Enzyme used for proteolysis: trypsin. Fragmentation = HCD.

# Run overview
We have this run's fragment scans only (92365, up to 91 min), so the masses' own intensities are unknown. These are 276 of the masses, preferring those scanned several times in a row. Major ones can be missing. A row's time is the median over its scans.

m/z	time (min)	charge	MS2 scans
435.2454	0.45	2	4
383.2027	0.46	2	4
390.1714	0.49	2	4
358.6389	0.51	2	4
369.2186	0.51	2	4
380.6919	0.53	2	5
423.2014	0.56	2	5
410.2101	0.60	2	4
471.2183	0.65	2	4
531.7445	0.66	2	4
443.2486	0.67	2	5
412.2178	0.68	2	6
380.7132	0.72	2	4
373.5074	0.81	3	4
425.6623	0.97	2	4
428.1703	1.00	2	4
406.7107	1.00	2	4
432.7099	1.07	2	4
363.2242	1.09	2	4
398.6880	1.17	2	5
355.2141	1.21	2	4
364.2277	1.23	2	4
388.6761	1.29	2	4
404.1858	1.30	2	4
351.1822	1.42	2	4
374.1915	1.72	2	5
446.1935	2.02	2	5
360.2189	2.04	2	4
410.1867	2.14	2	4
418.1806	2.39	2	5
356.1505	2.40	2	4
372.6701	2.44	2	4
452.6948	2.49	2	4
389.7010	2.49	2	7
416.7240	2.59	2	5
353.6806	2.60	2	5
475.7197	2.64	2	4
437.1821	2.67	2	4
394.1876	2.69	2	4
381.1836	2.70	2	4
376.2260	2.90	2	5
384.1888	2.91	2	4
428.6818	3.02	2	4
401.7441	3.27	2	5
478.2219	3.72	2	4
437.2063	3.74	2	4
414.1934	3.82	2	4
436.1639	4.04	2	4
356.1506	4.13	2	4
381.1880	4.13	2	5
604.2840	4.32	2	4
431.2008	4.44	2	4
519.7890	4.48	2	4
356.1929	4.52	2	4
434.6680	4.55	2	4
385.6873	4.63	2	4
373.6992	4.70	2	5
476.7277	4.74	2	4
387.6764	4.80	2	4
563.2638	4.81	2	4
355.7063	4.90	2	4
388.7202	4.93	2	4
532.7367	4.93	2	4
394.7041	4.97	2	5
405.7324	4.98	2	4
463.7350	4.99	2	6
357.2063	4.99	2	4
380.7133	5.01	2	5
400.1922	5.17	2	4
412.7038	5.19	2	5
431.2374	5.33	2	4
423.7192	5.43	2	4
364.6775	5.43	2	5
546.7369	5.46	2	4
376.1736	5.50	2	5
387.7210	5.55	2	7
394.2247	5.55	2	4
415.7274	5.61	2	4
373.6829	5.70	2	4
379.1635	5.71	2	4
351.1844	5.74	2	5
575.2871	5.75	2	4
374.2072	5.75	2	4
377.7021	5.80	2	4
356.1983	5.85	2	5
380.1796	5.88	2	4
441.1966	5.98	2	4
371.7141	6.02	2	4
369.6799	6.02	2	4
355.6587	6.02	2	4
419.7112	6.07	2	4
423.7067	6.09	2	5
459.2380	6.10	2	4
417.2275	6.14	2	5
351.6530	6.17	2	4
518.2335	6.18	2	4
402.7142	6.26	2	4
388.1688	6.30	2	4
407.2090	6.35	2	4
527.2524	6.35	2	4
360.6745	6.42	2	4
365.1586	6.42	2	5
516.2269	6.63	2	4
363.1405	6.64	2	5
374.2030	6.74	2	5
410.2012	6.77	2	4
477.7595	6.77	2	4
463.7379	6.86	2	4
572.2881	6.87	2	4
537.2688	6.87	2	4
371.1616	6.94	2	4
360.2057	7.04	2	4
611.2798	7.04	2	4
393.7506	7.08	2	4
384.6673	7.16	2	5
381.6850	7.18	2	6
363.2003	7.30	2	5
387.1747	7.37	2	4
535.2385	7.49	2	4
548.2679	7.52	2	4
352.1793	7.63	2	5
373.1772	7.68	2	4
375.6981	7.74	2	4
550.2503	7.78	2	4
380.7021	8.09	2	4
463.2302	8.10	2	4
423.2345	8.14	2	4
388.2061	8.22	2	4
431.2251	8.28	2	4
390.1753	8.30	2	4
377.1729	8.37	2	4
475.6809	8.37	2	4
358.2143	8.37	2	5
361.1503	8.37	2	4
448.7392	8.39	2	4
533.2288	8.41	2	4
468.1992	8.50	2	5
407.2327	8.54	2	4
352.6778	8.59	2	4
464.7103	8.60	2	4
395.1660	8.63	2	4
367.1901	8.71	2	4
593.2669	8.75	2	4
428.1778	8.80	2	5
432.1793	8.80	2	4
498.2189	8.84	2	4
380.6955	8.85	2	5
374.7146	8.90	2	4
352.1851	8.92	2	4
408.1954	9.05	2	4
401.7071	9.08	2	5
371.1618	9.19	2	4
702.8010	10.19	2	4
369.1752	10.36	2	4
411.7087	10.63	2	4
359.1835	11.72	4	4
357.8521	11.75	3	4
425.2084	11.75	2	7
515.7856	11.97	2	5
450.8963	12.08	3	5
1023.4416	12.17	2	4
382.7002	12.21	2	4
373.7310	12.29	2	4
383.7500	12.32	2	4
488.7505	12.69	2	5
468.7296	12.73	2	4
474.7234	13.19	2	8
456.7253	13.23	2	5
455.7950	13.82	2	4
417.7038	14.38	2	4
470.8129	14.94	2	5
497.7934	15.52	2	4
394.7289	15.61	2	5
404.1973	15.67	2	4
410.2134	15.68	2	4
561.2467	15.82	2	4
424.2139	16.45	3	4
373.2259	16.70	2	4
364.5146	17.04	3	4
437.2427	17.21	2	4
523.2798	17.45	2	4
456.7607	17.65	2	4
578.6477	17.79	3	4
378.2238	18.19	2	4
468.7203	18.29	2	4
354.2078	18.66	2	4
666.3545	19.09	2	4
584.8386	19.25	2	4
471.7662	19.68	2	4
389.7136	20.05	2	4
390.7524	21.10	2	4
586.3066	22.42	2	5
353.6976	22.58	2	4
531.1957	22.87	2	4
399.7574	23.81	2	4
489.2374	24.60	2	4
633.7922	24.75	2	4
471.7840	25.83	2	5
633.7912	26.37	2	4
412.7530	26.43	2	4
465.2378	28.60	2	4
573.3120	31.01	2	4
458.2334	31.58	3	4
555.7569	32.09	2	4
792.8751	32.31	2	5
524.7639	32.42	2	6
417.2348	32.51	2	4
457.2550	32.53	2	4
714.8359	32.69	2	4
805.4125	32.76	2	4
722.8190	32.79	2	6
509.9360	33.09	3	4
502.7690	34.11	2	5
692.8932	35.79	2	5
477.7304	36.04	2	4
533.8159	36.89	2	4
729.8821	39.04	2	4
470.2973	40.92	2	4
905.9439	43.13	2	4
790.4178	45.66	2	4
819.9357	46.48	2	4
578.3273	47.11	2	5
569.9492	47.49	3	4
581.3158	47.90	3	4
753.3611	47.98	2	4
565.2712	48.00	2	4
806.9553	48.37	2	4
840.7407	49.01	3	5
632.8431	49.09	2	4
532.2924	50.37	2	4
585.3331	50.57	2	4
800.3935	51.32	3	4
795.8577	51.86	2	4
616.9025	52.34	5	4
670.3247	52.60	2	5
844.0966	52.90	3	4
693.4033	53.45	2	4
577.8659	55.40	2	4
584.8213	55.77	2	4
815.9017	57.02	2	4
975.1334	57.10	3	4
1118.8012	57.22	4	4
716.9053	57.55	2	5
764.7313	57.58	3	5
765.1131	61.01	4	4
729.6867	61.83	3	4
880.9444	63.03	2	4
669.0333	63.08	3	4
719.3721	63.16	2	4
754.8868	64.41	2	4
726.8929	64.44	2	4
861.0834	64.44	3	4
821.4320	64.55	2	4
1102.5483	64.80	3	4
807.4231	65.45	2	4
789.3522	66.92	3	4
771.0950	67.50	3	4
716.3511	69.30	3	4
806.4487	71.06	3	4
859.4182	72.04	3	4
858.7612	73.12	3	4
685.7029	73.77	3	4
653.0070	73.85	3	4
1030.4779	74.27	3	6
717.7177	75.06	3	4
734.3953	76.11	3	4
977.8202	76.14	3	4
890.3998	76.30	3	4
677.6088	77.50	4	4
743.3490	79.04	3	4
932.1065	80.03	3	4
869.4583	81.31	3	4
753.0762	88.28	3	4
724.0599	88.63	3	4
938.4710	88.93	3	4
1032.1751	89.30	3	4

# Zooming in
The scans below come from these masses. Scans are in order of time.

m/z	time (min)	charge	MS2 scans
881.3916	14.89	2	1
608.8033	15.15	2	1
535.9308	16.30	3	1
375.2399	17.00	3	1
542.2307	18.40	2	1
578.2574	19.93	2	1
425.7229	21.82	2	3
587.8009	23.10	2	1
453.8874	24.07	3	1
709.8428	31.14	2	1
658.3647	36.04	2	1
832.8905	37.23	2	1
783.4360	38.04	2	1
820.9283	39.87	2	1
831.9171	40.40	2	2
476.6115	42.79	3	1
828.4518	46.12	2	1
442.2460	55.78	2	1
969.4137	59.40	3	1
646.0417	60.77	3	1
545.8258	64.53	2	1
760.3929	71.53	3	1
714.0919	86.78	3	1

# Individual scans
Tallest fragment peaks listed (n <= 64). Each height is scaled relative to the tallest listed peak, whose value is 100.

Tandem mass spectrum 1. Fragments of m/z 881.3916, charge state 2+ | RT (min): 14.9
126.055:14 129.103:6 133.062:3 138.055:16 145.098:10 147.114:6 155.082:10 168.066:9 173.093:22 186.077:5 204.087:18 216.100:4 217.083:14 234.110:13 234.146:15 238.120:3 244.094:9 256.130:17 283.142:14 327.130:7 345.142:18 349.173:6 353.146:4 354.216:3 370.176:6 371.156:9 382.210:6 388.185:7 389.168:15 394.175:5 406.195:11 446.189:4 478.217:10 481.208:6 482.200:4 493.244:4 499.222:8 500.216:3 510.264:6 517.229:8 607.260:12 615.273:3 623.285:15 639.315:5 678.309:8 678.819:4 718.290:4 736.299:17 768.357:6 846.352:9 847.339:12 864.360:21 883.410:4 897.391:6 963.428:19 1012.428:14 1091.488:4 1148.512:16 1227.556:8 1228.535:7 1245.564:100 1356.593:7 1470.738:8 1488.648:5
Annotation: -
Suggested sequence: unassigned

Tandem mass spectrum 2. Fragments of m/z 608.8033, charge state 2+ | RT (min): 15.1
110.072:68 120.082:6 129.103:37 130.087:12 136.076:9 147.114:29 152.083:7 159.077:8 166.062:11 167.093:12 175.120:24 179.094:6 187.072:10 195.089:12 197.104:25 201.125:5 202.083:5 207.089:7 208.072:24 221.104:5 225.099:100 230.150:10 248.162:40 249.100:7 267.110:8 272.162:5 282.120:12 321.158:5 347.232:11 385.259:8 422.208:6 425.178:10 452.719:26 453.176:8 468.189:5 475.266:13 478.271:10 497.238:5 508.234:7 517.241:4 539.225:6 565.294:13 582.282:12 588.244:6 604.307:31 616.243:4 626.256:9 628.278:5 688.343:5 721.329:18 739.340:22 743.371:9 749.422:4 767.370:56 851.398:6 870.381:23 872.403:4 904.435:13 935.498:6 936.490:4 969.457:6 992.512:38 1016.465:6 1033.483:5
Annotation:
- y1+, 147.114
- y2+, 248.162
- y3+, 347.232
- y4+, 478.271
- y7+, 749.422
- y9+, 935.498
- y10+, 992.512
- y11++, 565.294
- b2+, 225.099
- b3+, 282.120
- b5+, 468.189
- b6+, 539.225
- b7+, 626.256
- b8+, 739.340
- b9+, 870.381
- b10+, 969.457
- y1-H2O+, 129.103
- y1-NH3+, 130.087
- y2-H2O+, 230.150
- b2-H2O+, 207.089
- b8-H2O+, 721.329
- a2+, 197.104
- AS internal, 159.077
- HG-CO internal, 167.093
- GE internal, 187.072
- HG internal, 195.089
- SL internal, 201.125
- ASL internal, 272.162
- H immonium, 110.072
Suggested sequence: SHGGEASLMVTK
Est. probability: 0.70
Could also be: SHGGEASIMVTK (0.30)

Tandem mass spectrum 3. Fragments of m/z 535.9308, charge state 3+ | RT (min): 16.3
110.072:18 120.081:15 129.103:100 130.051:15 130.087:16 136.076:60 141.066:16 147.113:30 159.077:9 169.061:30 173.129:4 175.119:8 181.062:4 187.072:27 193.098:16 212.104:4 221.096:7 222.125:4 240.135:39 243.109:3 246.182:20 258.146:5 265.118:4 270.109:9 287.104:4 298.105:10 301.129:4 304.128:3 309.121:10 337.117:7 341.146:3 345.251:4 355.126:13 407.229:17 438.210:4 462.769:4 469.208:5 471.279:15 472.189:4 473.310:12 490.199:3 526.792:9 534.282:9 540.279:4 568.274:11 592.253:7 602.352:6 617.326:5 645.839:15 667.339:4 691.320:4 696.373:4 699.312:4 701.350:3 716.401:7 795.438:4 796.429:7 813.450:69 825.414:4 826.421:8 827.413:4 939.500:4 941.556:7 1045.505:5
Annotation:
- y1+, 147.113
- y2+, 246.182
- y3+, 345.251
- y3++, 173.129
- y5+, 473.310
- y6+, 602.352
- y7+, 716.401
- y8+, 813.450
- y8++, 407.229
- y9++, 471.279
- y11++, 617.326
- y12++, 645.839
- b2+, 187.072
- y1-H2O+, 129.103
- y1-NH3+, 130.087
- y8-H2O+, 795.438
- y8-NH3+, 796.429
- y10-H2O++, 526.792
- y13-H2O++, 701.350
- b2-H2O+, 169.061
- b3-H2O+, 298.105
- b4-H2O+, 355.126
- a2+, 159.077
- PN internal, 212.104
- EK-H2O internal, 240.135
- EK internal, 258.146
- PNE internal, 341.146
- PNEGA internal, 469.208
- PNEGAV internal, 568.274
- Y immonium, 136.076
Suggested sequence: EGEGYEKPNEGAVVK
Est. probability: 0.99

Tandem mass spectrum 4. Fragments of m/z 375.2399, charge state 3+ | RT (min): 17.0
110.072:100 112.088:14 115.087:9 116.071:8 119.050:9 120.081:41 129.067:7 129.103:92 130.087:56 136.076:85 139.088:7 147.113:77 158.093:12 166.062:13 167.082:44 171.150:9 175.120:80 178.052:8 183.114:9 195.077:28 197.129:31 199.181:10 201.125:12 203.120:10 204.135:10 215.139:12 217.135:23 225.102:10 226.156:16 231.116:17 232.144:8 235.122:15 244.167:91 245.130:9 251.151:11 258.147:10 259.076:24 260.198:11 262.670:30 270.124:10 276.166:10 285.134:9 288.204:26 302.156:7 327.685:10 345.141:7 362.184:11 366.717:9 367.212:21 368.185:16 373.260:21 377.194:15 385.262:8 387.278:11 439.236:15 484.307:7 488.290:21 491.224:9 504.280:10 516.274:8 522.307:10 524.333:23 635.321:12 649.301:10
Annotation:
- y1+, 175.120
- y2+, 288.204
- y3+, 385.262
- y8++, 484.307
- y1-NH3+, 158.093
- y4-NH3+, 524.333
- y4-NH3++, 262.670
- R-NH3 immonium, 112.088
Suggested sequence: RLEALRPIR
Est. probability: 0.45
Could also be: none of these (0.55)

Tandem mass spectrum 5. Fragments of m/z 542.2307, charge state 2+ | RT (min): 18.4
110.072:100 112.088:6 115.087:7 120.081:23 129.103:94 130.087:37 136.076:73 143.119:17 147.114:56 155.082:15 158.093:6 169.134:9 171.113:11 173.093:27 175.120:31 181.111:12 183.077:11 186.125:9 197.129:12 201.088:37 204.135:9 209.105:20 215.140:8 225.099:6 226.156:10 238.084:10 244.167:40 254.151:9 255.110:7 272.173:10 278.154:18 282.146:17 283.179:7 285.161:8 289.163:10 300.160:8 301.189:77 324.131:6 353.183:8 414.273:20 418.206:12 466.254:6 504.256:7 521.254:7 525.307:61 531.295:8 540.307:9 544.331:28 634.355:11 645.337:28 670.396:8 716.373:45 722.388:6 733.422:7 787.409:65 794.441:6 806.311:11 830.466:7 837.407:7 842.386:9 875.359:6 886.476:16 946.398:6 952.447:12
Annotation:
- y1+, 147.114
- y2+, 278.154
- y7+, 875.359
- y8+, 946.398
- b2+, 209.105
- b3+, 324.131
- b7+, 806.311
- y1-H2O+, 129.103
- y1-NH3+, 130.087
- a2+, 181.111
- H immonium, 110.072
- F immonium, 120.081
- Y immonium, 136.076
Suggested sequence: HADFYGDMK
Est. probability: 0.99

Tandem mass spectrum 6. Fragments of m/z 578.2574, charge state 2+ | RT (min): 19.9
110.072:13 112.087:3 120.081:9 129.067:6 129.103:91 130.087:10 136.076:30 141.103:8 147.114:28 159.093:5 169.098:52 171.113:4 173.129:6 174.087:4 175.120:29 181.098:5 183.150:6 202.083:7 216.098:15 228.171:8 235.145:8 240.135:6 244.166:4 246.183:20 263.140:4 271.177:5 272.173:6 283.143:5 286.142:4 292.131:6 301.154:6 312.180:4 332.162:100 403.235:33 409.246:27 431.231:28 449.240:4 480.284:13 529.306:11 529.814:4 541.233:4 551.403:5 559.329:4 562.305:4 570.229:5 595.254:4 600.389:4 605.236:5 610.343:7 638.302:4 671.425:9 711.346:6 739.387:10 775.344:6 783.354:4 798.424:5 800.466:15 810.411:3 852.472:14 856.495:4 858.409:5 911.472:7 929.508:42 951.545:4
Annotation: -
Suggested sequence: not identified

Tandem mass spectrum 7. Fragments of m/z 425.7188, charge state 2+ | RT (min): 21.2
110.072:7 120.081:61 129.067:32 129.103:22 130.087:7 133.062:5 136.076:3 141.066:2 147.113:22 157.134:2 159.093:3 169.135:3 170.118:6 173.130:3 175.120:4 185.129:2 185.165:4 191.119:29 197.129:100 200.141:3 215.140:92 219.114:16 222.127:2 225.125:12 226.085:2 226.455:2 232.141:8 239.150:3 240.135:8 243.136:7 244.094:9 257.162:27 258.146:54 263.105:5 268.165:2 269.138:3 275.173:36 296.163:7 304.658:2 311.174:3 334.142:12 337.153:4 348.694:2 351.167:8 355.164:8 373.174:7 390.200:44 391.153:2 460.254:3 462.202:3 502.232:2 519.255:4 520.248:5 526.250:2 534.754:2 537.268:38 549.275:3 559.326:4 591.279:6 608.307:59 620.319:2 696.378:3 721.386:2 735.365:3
Annotation:
- y1+, 147.113
- y2+, 275.173
- y3+, 390.200
- y4+, 537.268
- y4++, 269.138
- y5+, 608.307
- y5++, 304.658
- y6+, 721.386
- b2+, 243.136
- y1-H2O+, 129.103
- y1-NH3+, 130.087
- y2-H2O+, 257.162
- y2-NH3+, 258.146
- y3-NH3+, 373.174
- y4-H2O+, 519.255
- y5-NH3+, 591.279
- b2-H2O+, 225.125
- b3-H2O+, 296.163
- a2+, 215.140
- IA-CO internal, 157.134
- IA internal, 185.129
- AF-CO internal, 191.119
- AF internal, 219.114
- DQ internal, 244.094
- FD internal, 263.105
- AFD internal, 334.142
- AFDQ internal, 462.202
- F immonium, 120.081
Suggested sequence: EIAFDQK
Est. probability: 0.95

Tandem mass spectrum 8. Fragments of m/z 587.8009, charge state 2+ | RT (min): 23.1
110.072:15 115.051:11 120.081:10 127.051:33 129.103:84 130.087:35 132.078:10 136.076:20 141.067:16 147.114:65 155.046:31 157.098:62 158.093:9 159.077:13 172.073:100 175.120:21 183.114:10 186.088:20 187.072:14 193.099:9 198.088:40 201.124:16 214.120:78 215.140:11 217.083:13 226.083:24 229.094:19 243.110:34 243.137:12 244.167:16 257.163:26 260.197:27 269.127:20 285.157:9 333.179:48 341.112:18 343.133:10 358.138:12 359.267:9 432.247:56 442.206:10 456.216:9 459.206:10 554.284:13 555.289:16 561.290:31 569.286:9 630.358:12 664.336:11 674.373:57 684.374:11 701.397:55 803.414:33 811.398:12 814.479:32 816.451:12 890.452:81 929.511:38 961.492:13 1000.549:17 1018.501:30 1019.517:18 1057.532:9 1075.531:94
Annotation:
- y1+, 147.114
- y3+, 333.179
- y4+, 432.247
- y5+, 561.290
- y6+, 674.373
- y7+, 803.414
- y8+, 890.452
- y9+, 961.492
- y10+, 1018.501
- y11+, 1075.531
- b2+, 157.098
- b3+, 214.120
- b4+, 285.157
- y1-NH3+, 130.087
- a2+, 129.103
- a4+, 257.163
- GG internal, 115.051
- AS-H2O internal, 141.067
- AS internal, 159.077
- GGA internal, 186.088
- GE internal, 187.072
- EL-CO internal, 215.140
- SE internal, 217.083
- EL internal, 243.137
Suggested sequence: VGGASELEVGEK
Est. probability: 0.50
Could also be: VGGASEIEVGEK (0.50)
Likely also present: GNADINNNVLK (2+), giving b2+ 172.073, b3+ 243.110, y2+ 260.197, b4+ 358.138, y3+ 359.267, y6+ 701.397, y7+ 814.479, y8+ 929.511, y9+ 1000.549

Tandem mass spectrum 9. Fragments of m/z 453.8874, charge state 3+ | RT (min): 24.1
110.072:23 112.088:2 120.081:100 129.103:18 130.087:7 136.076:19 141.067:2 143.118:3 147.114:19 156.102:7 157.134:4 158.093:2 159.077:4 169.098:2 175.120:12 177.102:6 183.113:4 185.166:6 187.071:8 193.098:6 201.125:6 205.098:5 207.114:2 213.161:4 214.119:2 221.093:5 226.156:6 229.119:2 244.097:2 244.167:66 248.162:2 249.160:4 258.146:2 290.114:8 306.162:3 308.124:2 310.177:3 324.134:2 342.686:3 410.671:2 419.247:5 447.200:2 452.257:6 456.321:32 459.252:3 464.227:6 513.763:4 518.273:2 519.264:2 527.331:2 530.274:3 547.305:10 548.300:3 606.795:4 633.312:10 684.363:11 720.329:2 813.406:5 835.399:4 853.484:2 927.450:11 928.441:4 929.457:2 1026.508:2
Annotation:
- y1+, 175.120
- y2+, 306.162
- y3+, 419.247
- y4+, 547.305
- y5+, 684.363
- y5++, 342.686
- y6+, 813.406
- y7+, 927.450
- y7++, 464.227
- y8++, 513.763
- y10++, 606.795
- b2+, 205.098
- y1-NH3+, 158.093
- y4-NH3+, 530.274
- a2+, 177.102
- GE-CO internal, 159.077
- GE internal, 187.071
- EV-CO internal, 201.125
- VN internal, 214.119
- EV internal, 229.119
- H immonium, 110.072
- R-NH3 immonium, 112.088
- F immonium, 120.081
Suggested sequence: FGEVNEHQIMR
Est. probability: 0.99

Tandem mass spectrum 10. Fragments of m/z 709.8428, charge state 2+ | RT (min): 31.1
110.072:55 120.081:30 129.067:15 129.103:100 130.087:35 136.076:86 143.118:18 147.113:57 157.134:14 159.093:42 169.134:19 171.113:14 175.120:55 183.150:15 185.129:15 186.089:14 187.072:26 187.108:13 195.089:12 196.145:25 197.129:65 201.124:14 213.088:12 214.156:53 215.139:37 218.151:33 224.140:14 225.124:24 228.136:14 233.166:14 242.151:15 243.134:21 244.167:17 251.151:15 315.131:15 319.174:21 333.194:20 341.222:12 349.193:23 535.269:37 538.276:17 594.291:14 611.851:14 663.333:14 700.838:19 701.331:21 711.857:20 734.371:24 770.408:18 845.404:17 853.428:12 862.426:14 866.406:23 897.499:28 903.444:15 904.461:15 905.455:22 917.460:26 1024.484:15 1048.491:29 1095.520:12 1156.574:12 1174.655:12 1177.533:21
Annotation:
- y1+, 147.113
- y2+, 218.151
- y3+, 349.193
- y4+, 535.269
- y5+, 663.333
- y6+, 734.371
- y7+, 862.426
- y9+, 1048.491
- y10+, 1177.533
- b2+, 242.151
- y1-H2O+, 129.103
- y1-NH3+, 130.087
- y2-NH3+, 201.124
- y7-NH3+, 845.404
- b2-H2O+, 224.140
- b2-NH3+, 225.124
- b8-H2O+, 866.406
- a2+, 214.156
- precursor-H2O++, 700.838
- precursor-NH3++, 701.331
- GEQ internal, 315.131
- W immonium, 159.093
Suggested sequence: QLEGEQAQWMAK
Est. probability: 0.99

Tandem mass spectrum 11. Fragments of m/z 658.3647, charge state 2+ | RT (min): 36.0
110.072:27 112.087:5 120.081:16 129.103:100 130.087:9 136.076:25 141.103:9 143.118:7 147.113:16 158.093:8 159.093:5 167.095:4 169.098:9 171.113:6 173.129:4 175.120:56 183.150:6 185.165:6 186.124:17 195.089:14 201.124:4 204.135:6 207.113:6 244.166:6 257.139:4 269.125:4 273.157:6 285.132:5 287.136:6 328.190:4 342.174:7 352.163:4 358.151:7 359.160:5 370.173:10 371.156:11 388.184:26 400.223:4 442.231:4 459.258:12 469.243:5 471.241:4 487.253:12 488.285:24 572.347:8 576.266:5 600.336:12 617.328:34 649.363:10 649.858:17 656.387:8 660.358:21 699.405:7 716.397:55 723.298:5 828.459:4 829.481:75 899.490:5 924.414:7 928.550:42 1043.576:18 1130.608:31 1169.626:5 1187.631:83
Annotation:
- y1+, 175.120
- y4+, 488.285
- y5+, 617.328
- y6+, 716.397
- y7+, 829.481
- y8+, 928.550
- y9+, 1043.576
- y10+, 1130.608
- y11+, 1187.631
- b2+, 186.124
- b3+, 273.157
- b4+, 388.184
- b5+, 487.253
- b6+, 600.336
- b7+, 699.405
- b9+, 899.490
- y1-NH3+, 158.093
- y2-NH3+, 287.136
- y3-NH3+, 400.223
- y11-H2O+, 1169.626
- b2-NH3+, 169.098
- b4-H2O+, 370.173
- b4-NH3+, 371.156
- b5-H2O+, 469.243
- a5+, 459.258
- a6+, 572.347
- precursor-H2O++, 649.363
- precursor-NH3++, 649.858
- DVL internal, 328.190
- GSDV internal, 359.160
- R-NH3 immonium, 112.087
Suggested sequence: KGSDVLVEALER
Est. probability: 0.99

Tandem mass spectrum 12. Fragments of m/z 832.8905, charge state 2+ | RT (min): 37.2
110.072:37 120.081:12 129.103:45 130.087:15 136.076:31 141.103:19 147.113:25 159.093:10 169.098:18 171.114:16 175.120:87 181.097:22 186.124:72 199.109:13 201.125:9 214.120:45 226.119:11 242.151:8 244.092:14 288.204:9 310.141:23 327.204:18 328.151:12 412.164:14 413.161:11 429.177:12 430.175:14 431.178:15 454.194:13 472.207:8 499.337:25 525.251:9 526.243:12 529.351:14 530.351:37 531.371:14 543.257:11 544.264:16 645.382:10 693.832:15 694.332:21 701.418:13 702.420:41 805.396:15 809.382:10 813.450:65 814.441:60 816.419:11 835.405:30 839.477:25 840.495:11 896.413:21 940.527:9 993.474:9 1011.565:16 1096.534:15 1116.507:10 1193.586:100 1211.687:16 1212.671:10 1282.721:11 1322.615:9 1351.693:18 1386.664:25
Annotation:
- y1+, 175.120
- y2+, 288.204
- y6+, 809.382
- y7+, 896.413
- y9+, 1096.534
- y10+, 1193.586
- b5+, 472.207
- b5-H2O+, 454.194
- a3+, 214.120
- PTE-H2O internal, 310.141
- PTE internal, 328.151
- Y immonium, 136.076
Suggested sequence: GSPTEPSLSYDDQIR
Est. probability: 0.99

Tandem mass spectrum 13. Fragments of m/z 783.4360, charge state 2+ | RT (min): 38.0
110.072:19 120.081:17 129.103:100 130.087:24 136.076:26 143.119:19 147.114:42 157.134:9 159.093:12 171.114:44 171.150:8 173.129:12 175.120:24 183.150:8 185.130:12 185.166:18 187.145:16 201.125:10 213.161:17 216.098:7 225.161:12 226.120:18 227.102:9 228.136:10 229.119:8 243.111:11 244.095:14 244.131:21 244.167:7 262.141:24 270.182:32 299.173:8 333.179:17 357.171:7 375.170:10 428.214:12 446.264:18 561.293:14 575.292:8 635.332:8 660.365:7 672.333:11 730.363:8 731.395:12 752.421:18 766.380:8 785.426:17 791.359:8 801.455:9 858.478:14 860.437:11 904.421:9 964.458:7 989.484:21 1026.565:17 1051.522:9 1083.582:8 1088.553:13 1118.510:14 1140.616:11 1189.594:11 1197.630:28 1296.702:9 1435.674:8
Annotation:
- y1+, 147.114
- y9+, 801.455
- y10+, 858.478
- y12+, 1026.565
- y13+, 1083.582
- y14+, 1140.616
- y15+, 1197.630
- y16+, 1296.702
- b2+, 171.114
- b3+, 270.182
- y1-H2O+, 129.103
- y1-NH3+, 130.087
- y2-NH3+, 201.125
- a2+, 143.119
- GPA internal, 226.120
Suggested sequence: VAVVGGGPAGGAAAEALAK
Est. probability: 0.99
Likely also present: KDMTVEEAVDLADK (2+), giving b2+ 244.131, y2+ 262.141, y3+ 333.179, b3+ 375.170, y4+ 446.264, y5+ 561.293, b5+ 575.292, y6+ 660.365, y7+ 731.395, y8+ 860.437, y9+ 989.484, y10+ 1088.553, b10+ 1118.510, y13+ 1435.674

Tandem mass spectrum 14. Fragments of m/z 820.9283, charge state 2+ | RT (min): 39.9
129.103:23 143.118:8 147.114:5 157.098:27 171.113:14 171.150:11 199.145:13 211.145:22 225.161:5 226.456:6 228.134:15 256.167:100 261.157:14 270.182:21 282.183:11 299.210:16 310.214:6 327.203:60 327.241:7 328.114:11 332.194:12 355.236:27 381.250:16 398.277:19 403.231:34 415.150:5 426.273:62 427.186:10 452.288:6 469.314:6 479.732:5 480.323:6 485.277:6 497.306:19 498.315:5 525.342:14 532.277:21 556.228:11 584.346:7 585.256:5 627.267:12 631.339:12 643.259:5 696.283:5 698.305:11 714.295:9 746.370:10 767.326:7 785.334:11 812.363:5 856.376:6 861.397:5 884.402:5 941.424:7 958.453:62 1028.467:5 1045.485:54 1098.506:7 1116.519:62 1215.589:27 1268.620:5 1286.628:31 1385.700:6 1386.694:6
Annotation:
- y1+, 147.114
- y2+, 261.157
- y3+, 332.194
- y4+, 403.231
- y5+, 532.277
- y6+, 631.339
- y7+, 746.370
- y8+, 861.397
- y9+, 958.453
- y9++, 479.732
- y10+, 1045.485
- y11+, 1116.519
- y12+, 1215.589
- y13+, 1286.628
- y14+, 1385.700
- b2+, 157.098
- b3+, 256.167
- b4+, 355.236
- b5+, 426.273
- b6+, 525.342
- y9-NH3+, 941.424
- y10-NH3+, 1028.467
- y11-H2O+, 1098.506
- y13-H2O+, 1268.620
- a2+, 129.103
- a4+, 327.241
- a5+, 398.277
- VA-CO internal, 143.118
- VA internal, 171.113
- VV-CO internal, 171.150
- VV internal, 199.145
- VVA internal, 270.182
- PDD internal, 328.114
- SPDD internal, 415.150
- PDDV internal, 427.186
- PDDVE internal, 556.228
- PDDVEA internal, 627.267
- y14+ isotope, 1386.694
Suggested sequence: GVVVAVASPDDVEAANK
Est. probability: 0.99

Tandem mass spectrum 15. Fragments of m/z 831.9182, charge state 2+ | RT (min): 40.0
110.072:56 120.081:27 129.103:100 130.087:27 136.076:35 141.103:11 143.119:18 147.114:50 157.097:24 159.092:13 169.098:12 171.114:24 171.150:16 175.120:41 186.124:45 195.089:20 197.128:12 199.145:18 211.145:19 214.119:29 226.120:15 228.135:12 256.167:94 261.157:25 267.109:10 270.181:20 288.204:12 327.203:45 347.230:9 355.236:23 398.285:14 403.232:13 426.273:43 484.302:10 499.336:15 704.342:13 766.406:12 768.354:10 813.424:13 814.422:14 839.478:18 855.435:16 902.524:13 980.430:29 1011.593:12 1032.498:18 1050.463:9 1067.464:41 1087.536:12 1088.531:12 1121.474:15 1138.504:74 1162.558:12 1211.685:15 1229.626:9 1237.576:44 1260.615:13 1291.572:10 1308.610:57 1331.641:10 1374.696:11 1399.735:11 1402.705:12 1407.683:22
Against scan 14, this peptide measures about 21.98 Da heavier. Recurring here: scan 14's b2+, b3+, b4+, b5+, y1+, y2+ and y4+. Moved by the same mass: scan 14's y7+ to 768.354, y9+ to 980.430, y10+ to 1067.464, y11+ to 1138.504, y12+ to 1237.576.
Annotation:
- y1+, 147.114
- y2+, 261.157
- y4+, 403.232
- y7+, 768.354
- y9+, 980.430
- y10+, 1067.464
- y11+, 1138.504
- y12+, 1237.576
- y13+, 1308.610
- y14+, 1407.683
- y14++, 704.342
- b2+, 157.097
- b3+, 256.167
- b4+, 355.236
- b5+, 426.273
- b13+, 1260.615
- b14+, 1331.641
- y1-NH3+, 130.087
- y11-NH3+, 1121.474
- a2+, 129.103
- VA-CO internal, 143.119
- VA internal, 171.114
- VV-CO internal, 171.150
- VV internal, 199.145
- VVA internal, 270.181
Suggested sequence: GVVVAVASPDDVEAANK, carrying a sodium ion in place of a proton (+21.982 Da) at an undetermined site
Est. probability: 0.90

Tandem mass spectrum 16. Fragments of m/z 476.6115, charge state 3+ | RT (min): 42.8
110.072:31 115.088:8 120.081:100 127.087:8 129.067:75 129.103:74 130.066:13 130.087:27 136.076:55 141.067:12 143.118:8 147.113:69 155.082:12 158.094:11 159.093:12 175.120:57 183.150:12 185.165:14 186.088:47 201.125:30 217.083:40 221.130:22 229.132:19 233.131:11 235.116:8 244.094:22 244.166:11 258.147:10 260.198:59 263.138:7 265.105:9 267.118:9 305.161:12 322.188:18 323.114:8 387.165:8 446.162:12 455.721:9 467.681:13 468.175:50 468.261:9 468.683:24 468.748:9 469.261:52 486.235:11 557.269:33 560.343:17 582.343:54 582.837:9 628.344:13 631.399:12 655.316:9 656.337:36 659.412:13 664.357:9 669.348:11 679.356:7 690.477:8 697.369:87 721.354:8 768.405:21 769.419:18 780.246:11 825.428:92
Annotation:
- y1+, 147.113
- y5+, 560.343
- y6+, 659.412
- b3+, 387.165
- b4+, 486.235
- b5+, 557.269
- b6+, 656.337
- b7+, 769.419
- y1-H2O+, 129.103
- y1-NH3+, 130.087
- y2-NH3+, 258.147
- b9-H2O++, 469.261
- a6+, 628.344
Suggested sequence: RDDVAVIVSVVQK
Est. probability: 0.95

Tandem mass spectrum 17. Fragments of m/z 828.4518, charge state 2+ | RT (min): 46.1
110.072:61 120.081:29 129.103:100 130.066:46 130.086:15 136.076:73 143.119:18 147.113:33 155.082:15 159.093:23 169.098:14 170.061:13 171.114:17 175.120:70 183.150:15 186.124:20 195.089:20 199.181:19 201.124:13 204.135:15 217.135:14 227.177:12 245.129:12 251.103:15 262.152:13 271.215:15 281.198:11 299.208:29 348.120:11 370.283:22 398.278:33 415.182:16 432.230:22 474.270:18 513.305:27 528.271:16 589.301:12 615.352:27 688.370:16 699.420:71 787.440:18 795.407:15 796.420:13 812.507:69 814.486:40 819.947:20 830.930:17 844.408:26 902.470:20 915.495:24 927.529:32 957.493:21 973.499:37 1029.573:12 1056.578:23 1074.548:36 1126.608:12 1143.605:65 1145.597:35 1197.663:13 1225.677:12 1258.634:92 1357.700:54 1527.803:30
Annotation:
- y1+, 175.120
- y2+, 262.152
- y6+, 699.420
- y7+, 812.507
- y8+, 927.529
- y9+, 1056.578
- y10+, 1143.605
- y11+, 1258.634
- y12+, 1357.700
- y14+, 1527.803
- b2+, 186.124
- b3+, 299.208
- b4+, 398.278
- b5+, 513.305
- b8+, 844.408
- b9+, 957.493
- b2-NH3+, 169.098
- b3-H2O+, 281.198
- a3+, 271.215
- a4+, 370.283
- precursor-NH3++, 819.947
- GI-CO internal, 143.119
- GI internal, 171.114
- IS internal, 201.124
Suggested sequence: KGIVDSEDLPLNISR
Est. probability: 0.99

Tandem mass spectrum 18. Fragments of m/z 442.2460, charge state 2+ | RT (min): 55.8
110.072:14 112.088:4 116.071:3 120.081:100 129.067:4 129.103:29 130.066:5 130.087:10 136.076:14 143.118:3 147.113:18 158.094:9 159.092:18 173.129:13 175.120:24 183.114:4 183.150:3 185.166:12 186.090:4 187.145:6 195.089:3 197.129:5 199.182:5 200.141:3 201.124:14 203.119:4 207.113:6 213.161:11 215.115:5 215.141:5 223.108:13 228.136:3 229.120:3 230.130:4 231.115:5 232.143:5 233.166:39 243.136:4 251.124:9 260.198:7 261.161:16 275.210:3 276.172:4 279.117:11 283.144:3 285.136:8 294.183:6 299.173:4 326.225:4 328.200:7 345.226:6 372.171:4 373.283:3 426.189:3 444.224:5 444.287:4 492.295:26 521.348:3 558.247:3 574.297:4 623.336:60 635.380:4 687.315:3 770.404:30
Annotation:
- y1+, 175.120
- y2+, 232.143
- y3+, 345.226
- y4+, 492.295
- y5+, 623.336
- y6+, 770.404
- b2+, 261.161
- y1-NH3+, 158.094
- y2-NH3+, 215.115
- y3-NH3+, 328.200
- a2+, 233.166
- FM-CO internal, 251.124
- FM internal, 279.117
- FMF internal, 426.189
- R-NH3 immonium, 112.088
- F immonium, 120.081
Suggested sequence: IFMFLGR
Est. probability: 0.50
Could also be: LFMFLGR (0.50)

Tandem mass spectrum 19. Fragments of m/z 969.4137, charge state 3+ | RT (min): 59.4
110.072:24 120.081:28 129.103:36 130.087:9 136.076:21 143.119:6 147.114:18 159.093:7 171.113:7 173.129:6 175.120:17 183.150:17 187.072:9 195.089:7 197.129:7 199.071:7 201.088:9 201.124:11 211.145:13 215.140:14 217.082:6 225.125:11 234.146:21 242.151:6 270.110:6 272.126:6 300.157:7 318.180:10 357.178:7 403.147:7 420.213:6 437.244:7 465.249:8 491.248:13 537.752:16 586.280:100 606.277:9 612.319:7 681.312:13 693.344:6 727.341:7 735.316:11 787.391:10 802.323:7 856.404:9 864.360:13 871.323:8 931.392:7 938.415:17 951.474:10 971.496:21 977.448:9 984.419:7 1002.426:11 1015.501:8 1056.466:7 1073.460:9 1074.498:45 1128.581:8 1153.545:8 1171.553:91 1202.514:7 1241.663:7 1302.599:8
Annotation:
- y1+, 147.114
- y2+, 234.146
- y4+, 420.213
- y5+, 491.248
- y6+, 606.277
- y7+, 735.316
- y8+, 864.360
- y9+, 977.448
- y10+, 1074.498
- y10++, 537.752
- y11+, 1171.553
- y11++, 586.280
- y12+, 1302.599
- b2+, 201.124
- b8+, 931.392
- b9+, 1002.426
- b10+, 1073.460
- b11+, 1202.514
- y1-H2O+, 129.103
- y1-NH3+, 130.087
- y11-H2O+, 1153.545
- b9-H2O+, 984.419
- a2+, 173.129
- PL-CO internal, 183.150
- AD internal, 187.072
- DT-H2O internal, 199.071
- EA internal, 201.088
- PL internal, 211.145
- DT internal, 217.082
- EAA internal, 272.126
- ADTD internal, 403.147
- PPLE internal, 437.244
- PPLEED internal, 681.312
Suggested sequence: LSIDEDEEAAEADTDMPPLEEDAGESK
Est. probability: 0.99

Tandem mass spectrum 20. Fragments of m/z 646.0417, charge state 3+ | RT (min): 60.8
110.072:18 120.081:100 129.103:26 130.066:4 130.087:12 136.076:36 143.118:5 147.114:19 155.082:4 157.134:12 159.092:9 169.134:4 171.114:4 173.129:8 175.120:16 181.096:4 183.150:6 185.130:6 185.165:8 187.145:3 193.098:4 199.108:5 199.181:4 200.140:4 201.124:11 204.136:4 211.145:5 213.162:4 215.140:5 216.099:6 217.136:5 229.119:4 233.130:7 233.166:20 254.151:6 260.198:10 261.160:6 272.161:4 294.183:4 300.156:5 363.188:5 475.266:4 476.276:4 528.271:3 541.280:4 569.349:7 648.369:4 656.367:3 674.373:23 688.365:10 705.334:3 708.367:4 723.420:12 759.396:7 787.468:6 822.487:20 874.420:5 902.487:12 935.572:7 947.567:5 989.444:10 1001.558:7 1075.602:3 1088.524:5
Annotation:
- y1+, 147.114
- y3+, 363.188
- y4+, 476.276
- y6+, 674.373
- y7+, 787.468
- y8+, 902.487
- y9+, 1001.558
- b5+, 569.349
- b7+, 723.420
- b8+, 822.487
- b9+, 935.572
- y1-H2O+, 129.103
- y1-NH3+, 130.087
- y6-H2O+, 656.367
- PGV internal, 254.151
- PTLTD internal, 528.271
Suggested sequence: KNVNLPGVIVDLPTLTDK
Est. probability: 0.99

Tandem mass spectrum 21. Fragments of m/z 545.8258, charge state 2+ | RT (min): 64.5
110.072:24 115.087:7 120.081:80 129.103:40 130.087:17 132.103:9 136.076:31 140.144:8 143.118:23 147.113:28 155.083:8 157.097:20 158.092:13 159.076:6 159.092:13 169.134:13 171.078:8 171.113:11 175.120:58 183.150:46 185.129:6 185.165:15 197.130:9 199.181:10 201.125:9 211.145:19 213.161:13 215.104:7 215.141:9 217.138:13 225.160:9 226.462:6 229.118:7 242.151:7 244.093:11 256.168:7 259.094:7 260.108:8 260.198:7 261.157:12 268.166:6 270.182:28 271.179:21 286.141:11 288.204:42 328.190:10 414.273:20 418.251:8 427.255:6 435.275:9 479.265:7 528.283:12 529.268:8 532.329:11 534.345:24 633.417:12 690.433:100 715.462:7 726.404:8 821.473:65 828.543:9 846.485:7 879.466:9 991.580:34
Annotation:
- y1+, 175.120
- y2+, 288.204
- y3+, 435.275
- y4+, 534.345
- y5+, 633.417
- y6+, 690.433
- y7+, 821.473
- y9+, 991.580
- b2+, 157.097
- b3+, 270.182
- y1-NH3+, 158.092
- y2-NH3+, 271.179
- y3-NH3+, 418.251
- a2+, 129.103
- GL-CO internal, 143.118
- GL internal, 171.113
- GVV internal, 256.168
- F immonium, 120.081
Suggested sequence: VGLMGVVFLR
Est. probability: 0.99

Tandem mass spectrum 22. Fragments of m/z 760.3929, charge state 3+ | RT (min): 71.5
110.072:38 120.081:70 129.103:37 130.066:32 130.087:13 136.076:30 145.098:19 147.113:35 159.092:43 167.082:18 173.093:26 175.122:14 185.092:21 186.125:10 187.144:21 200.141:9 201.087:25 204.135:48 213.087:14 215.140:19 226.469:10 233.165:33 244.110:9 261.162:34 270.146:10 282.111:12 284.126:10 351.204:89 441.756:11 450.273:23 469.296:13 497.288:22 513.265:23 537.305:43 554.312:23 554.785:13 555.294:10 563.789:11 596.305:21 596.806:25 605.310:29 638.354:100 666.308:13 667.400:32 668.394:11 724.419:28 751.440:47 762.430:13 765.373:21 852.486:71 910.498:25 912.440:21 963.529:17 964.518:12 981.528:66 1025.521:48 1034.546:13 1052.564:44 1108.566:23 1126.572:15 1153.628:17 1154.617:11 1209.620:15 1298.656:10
Annotation:
- y1+, 147.113
- y2+, 204.135
- y3+, 351.204
- y4+, 450.273
- y5+, 537.305
- y6+, 638.354
- y7+, 751.440
- y8+, 852.486
- y9+, 981.528
- y10+, 1052.564
- b2+, 261.162
- b4+, 497.288
- b5+, 554.312
- b6+, 667.400
- b7+, 724.419
- b8+, 910.498
- b9+, 1025.521
- b9++, 513.265
- b10+, 1126.572
- b10++, 563.789
- b12+, 1298.656
- y1-H2O+, 129.103
- y1-NH3+, 130.087
- y2-H2O+, 186.125
- y9-H2O+, 963.529
- y10-H2O+, 1034.546
- b10-H2O+, 1108.566
- b10-H2O++, 554.785
- b11-H2O+, 1209.620
- b11-H2O++, 605.310
- a2+, 233.165
- a4+, 469.296
- TA-CO internal, 145.098
- TA internal, 173.093
- TL-CO internal, 187.144
- AE internal, 201.087
- TL internal, 215.140
- GW internal, 244.110
- H immonium, 110.072
- F immonium, 120.081
- W immonium, 159.092
Suggested sequence: IFVHGLGWDTTAETLTSVFGK
Est. probability: 0.99

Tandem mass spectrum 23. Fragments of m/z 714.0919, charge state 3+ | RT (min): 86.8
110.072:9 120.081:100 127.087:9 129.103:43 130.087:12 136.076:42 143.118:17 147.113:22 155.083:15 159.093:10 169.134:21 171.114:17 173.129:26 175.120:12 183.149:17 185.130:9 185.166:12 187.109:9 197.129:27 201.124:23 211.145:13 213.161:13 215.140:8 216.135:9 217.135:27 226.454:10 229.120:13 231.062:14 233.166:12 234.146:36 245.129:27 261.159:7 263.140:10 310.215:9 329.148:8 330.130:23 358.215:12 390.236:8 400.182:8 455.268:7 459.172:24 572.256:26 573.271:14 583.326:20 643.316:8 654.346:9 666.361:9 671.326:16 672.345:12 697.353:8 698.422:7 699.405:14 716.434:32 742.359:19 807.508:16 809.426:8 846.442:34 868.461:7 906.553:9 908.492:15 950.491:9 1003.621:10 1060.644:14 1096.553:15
Annotation:
- y1+, 147.113
- y2+, 234.146
- y7+, 807.508
- y8+, 906.553
- y9+, 1003.621
- y10+, 1060.644
- b2+, 201.124
- b7+, 672.345
- y1-H2O+, 129.103
- y1-NH3+, 130.087
- y2-H2O+, 216.135
- b7-H2O+, 654.346
- a2+, 173.129
- PVL internal, 310.215
- F immonium, 120.081
Suggested sequence: SLGVDTVPVLVGPVSFLLLSK
Est. probability: 0.90

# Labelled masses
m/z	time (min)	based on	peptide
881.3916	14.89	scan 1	not assigned
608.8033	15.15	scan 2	SHGGEASLMVTK (I or L uncertain)
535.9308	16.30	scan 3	EGEGYEKPNEGAVVK
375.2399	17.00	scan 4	RLEALRPIR (only a guess)
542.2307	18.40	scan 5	HADFYGDMK
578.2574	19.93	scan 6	not assigned
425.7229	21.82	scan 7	EIAFDQK
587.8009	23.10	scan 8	VGGASELEVGEK (I or L uncertain)
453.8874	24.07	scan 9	FGEVNEHQIMR
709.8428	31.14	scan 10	QLEGEQAQWMAK
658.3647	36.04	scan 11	KGSDVLVEALER
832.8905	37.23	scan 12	GSPTEPSLSYDDQIR
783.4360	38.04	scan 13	VAVVGGGPAGGAAAEALAK
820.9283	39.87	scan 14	GVVVAVASPDDVEAANK
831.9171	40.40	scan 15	GVVVAVASPDDVEAANK, carrying a sodium ion in place of a proton (+21.982 Da) at an undetermined site
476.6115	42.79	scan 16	RDDVAVIVSVVQK
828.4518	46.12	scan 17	KGIVDSEDLPLNISR
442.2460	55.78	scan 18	IFMFLGR (I or L uncertain)
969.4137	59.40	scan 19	LSIDEDEEAAEADTDMPPLEEDAGESK
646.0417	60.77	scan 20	KNVNLPGVIVDLPTLTDK
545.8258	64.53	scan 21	VGLMGVVFLR
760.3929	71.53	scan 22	IFVHGLGWDTTAETLTSVFGK
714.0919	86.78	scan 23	SLGVDTVPVLVGPVSFLLLSK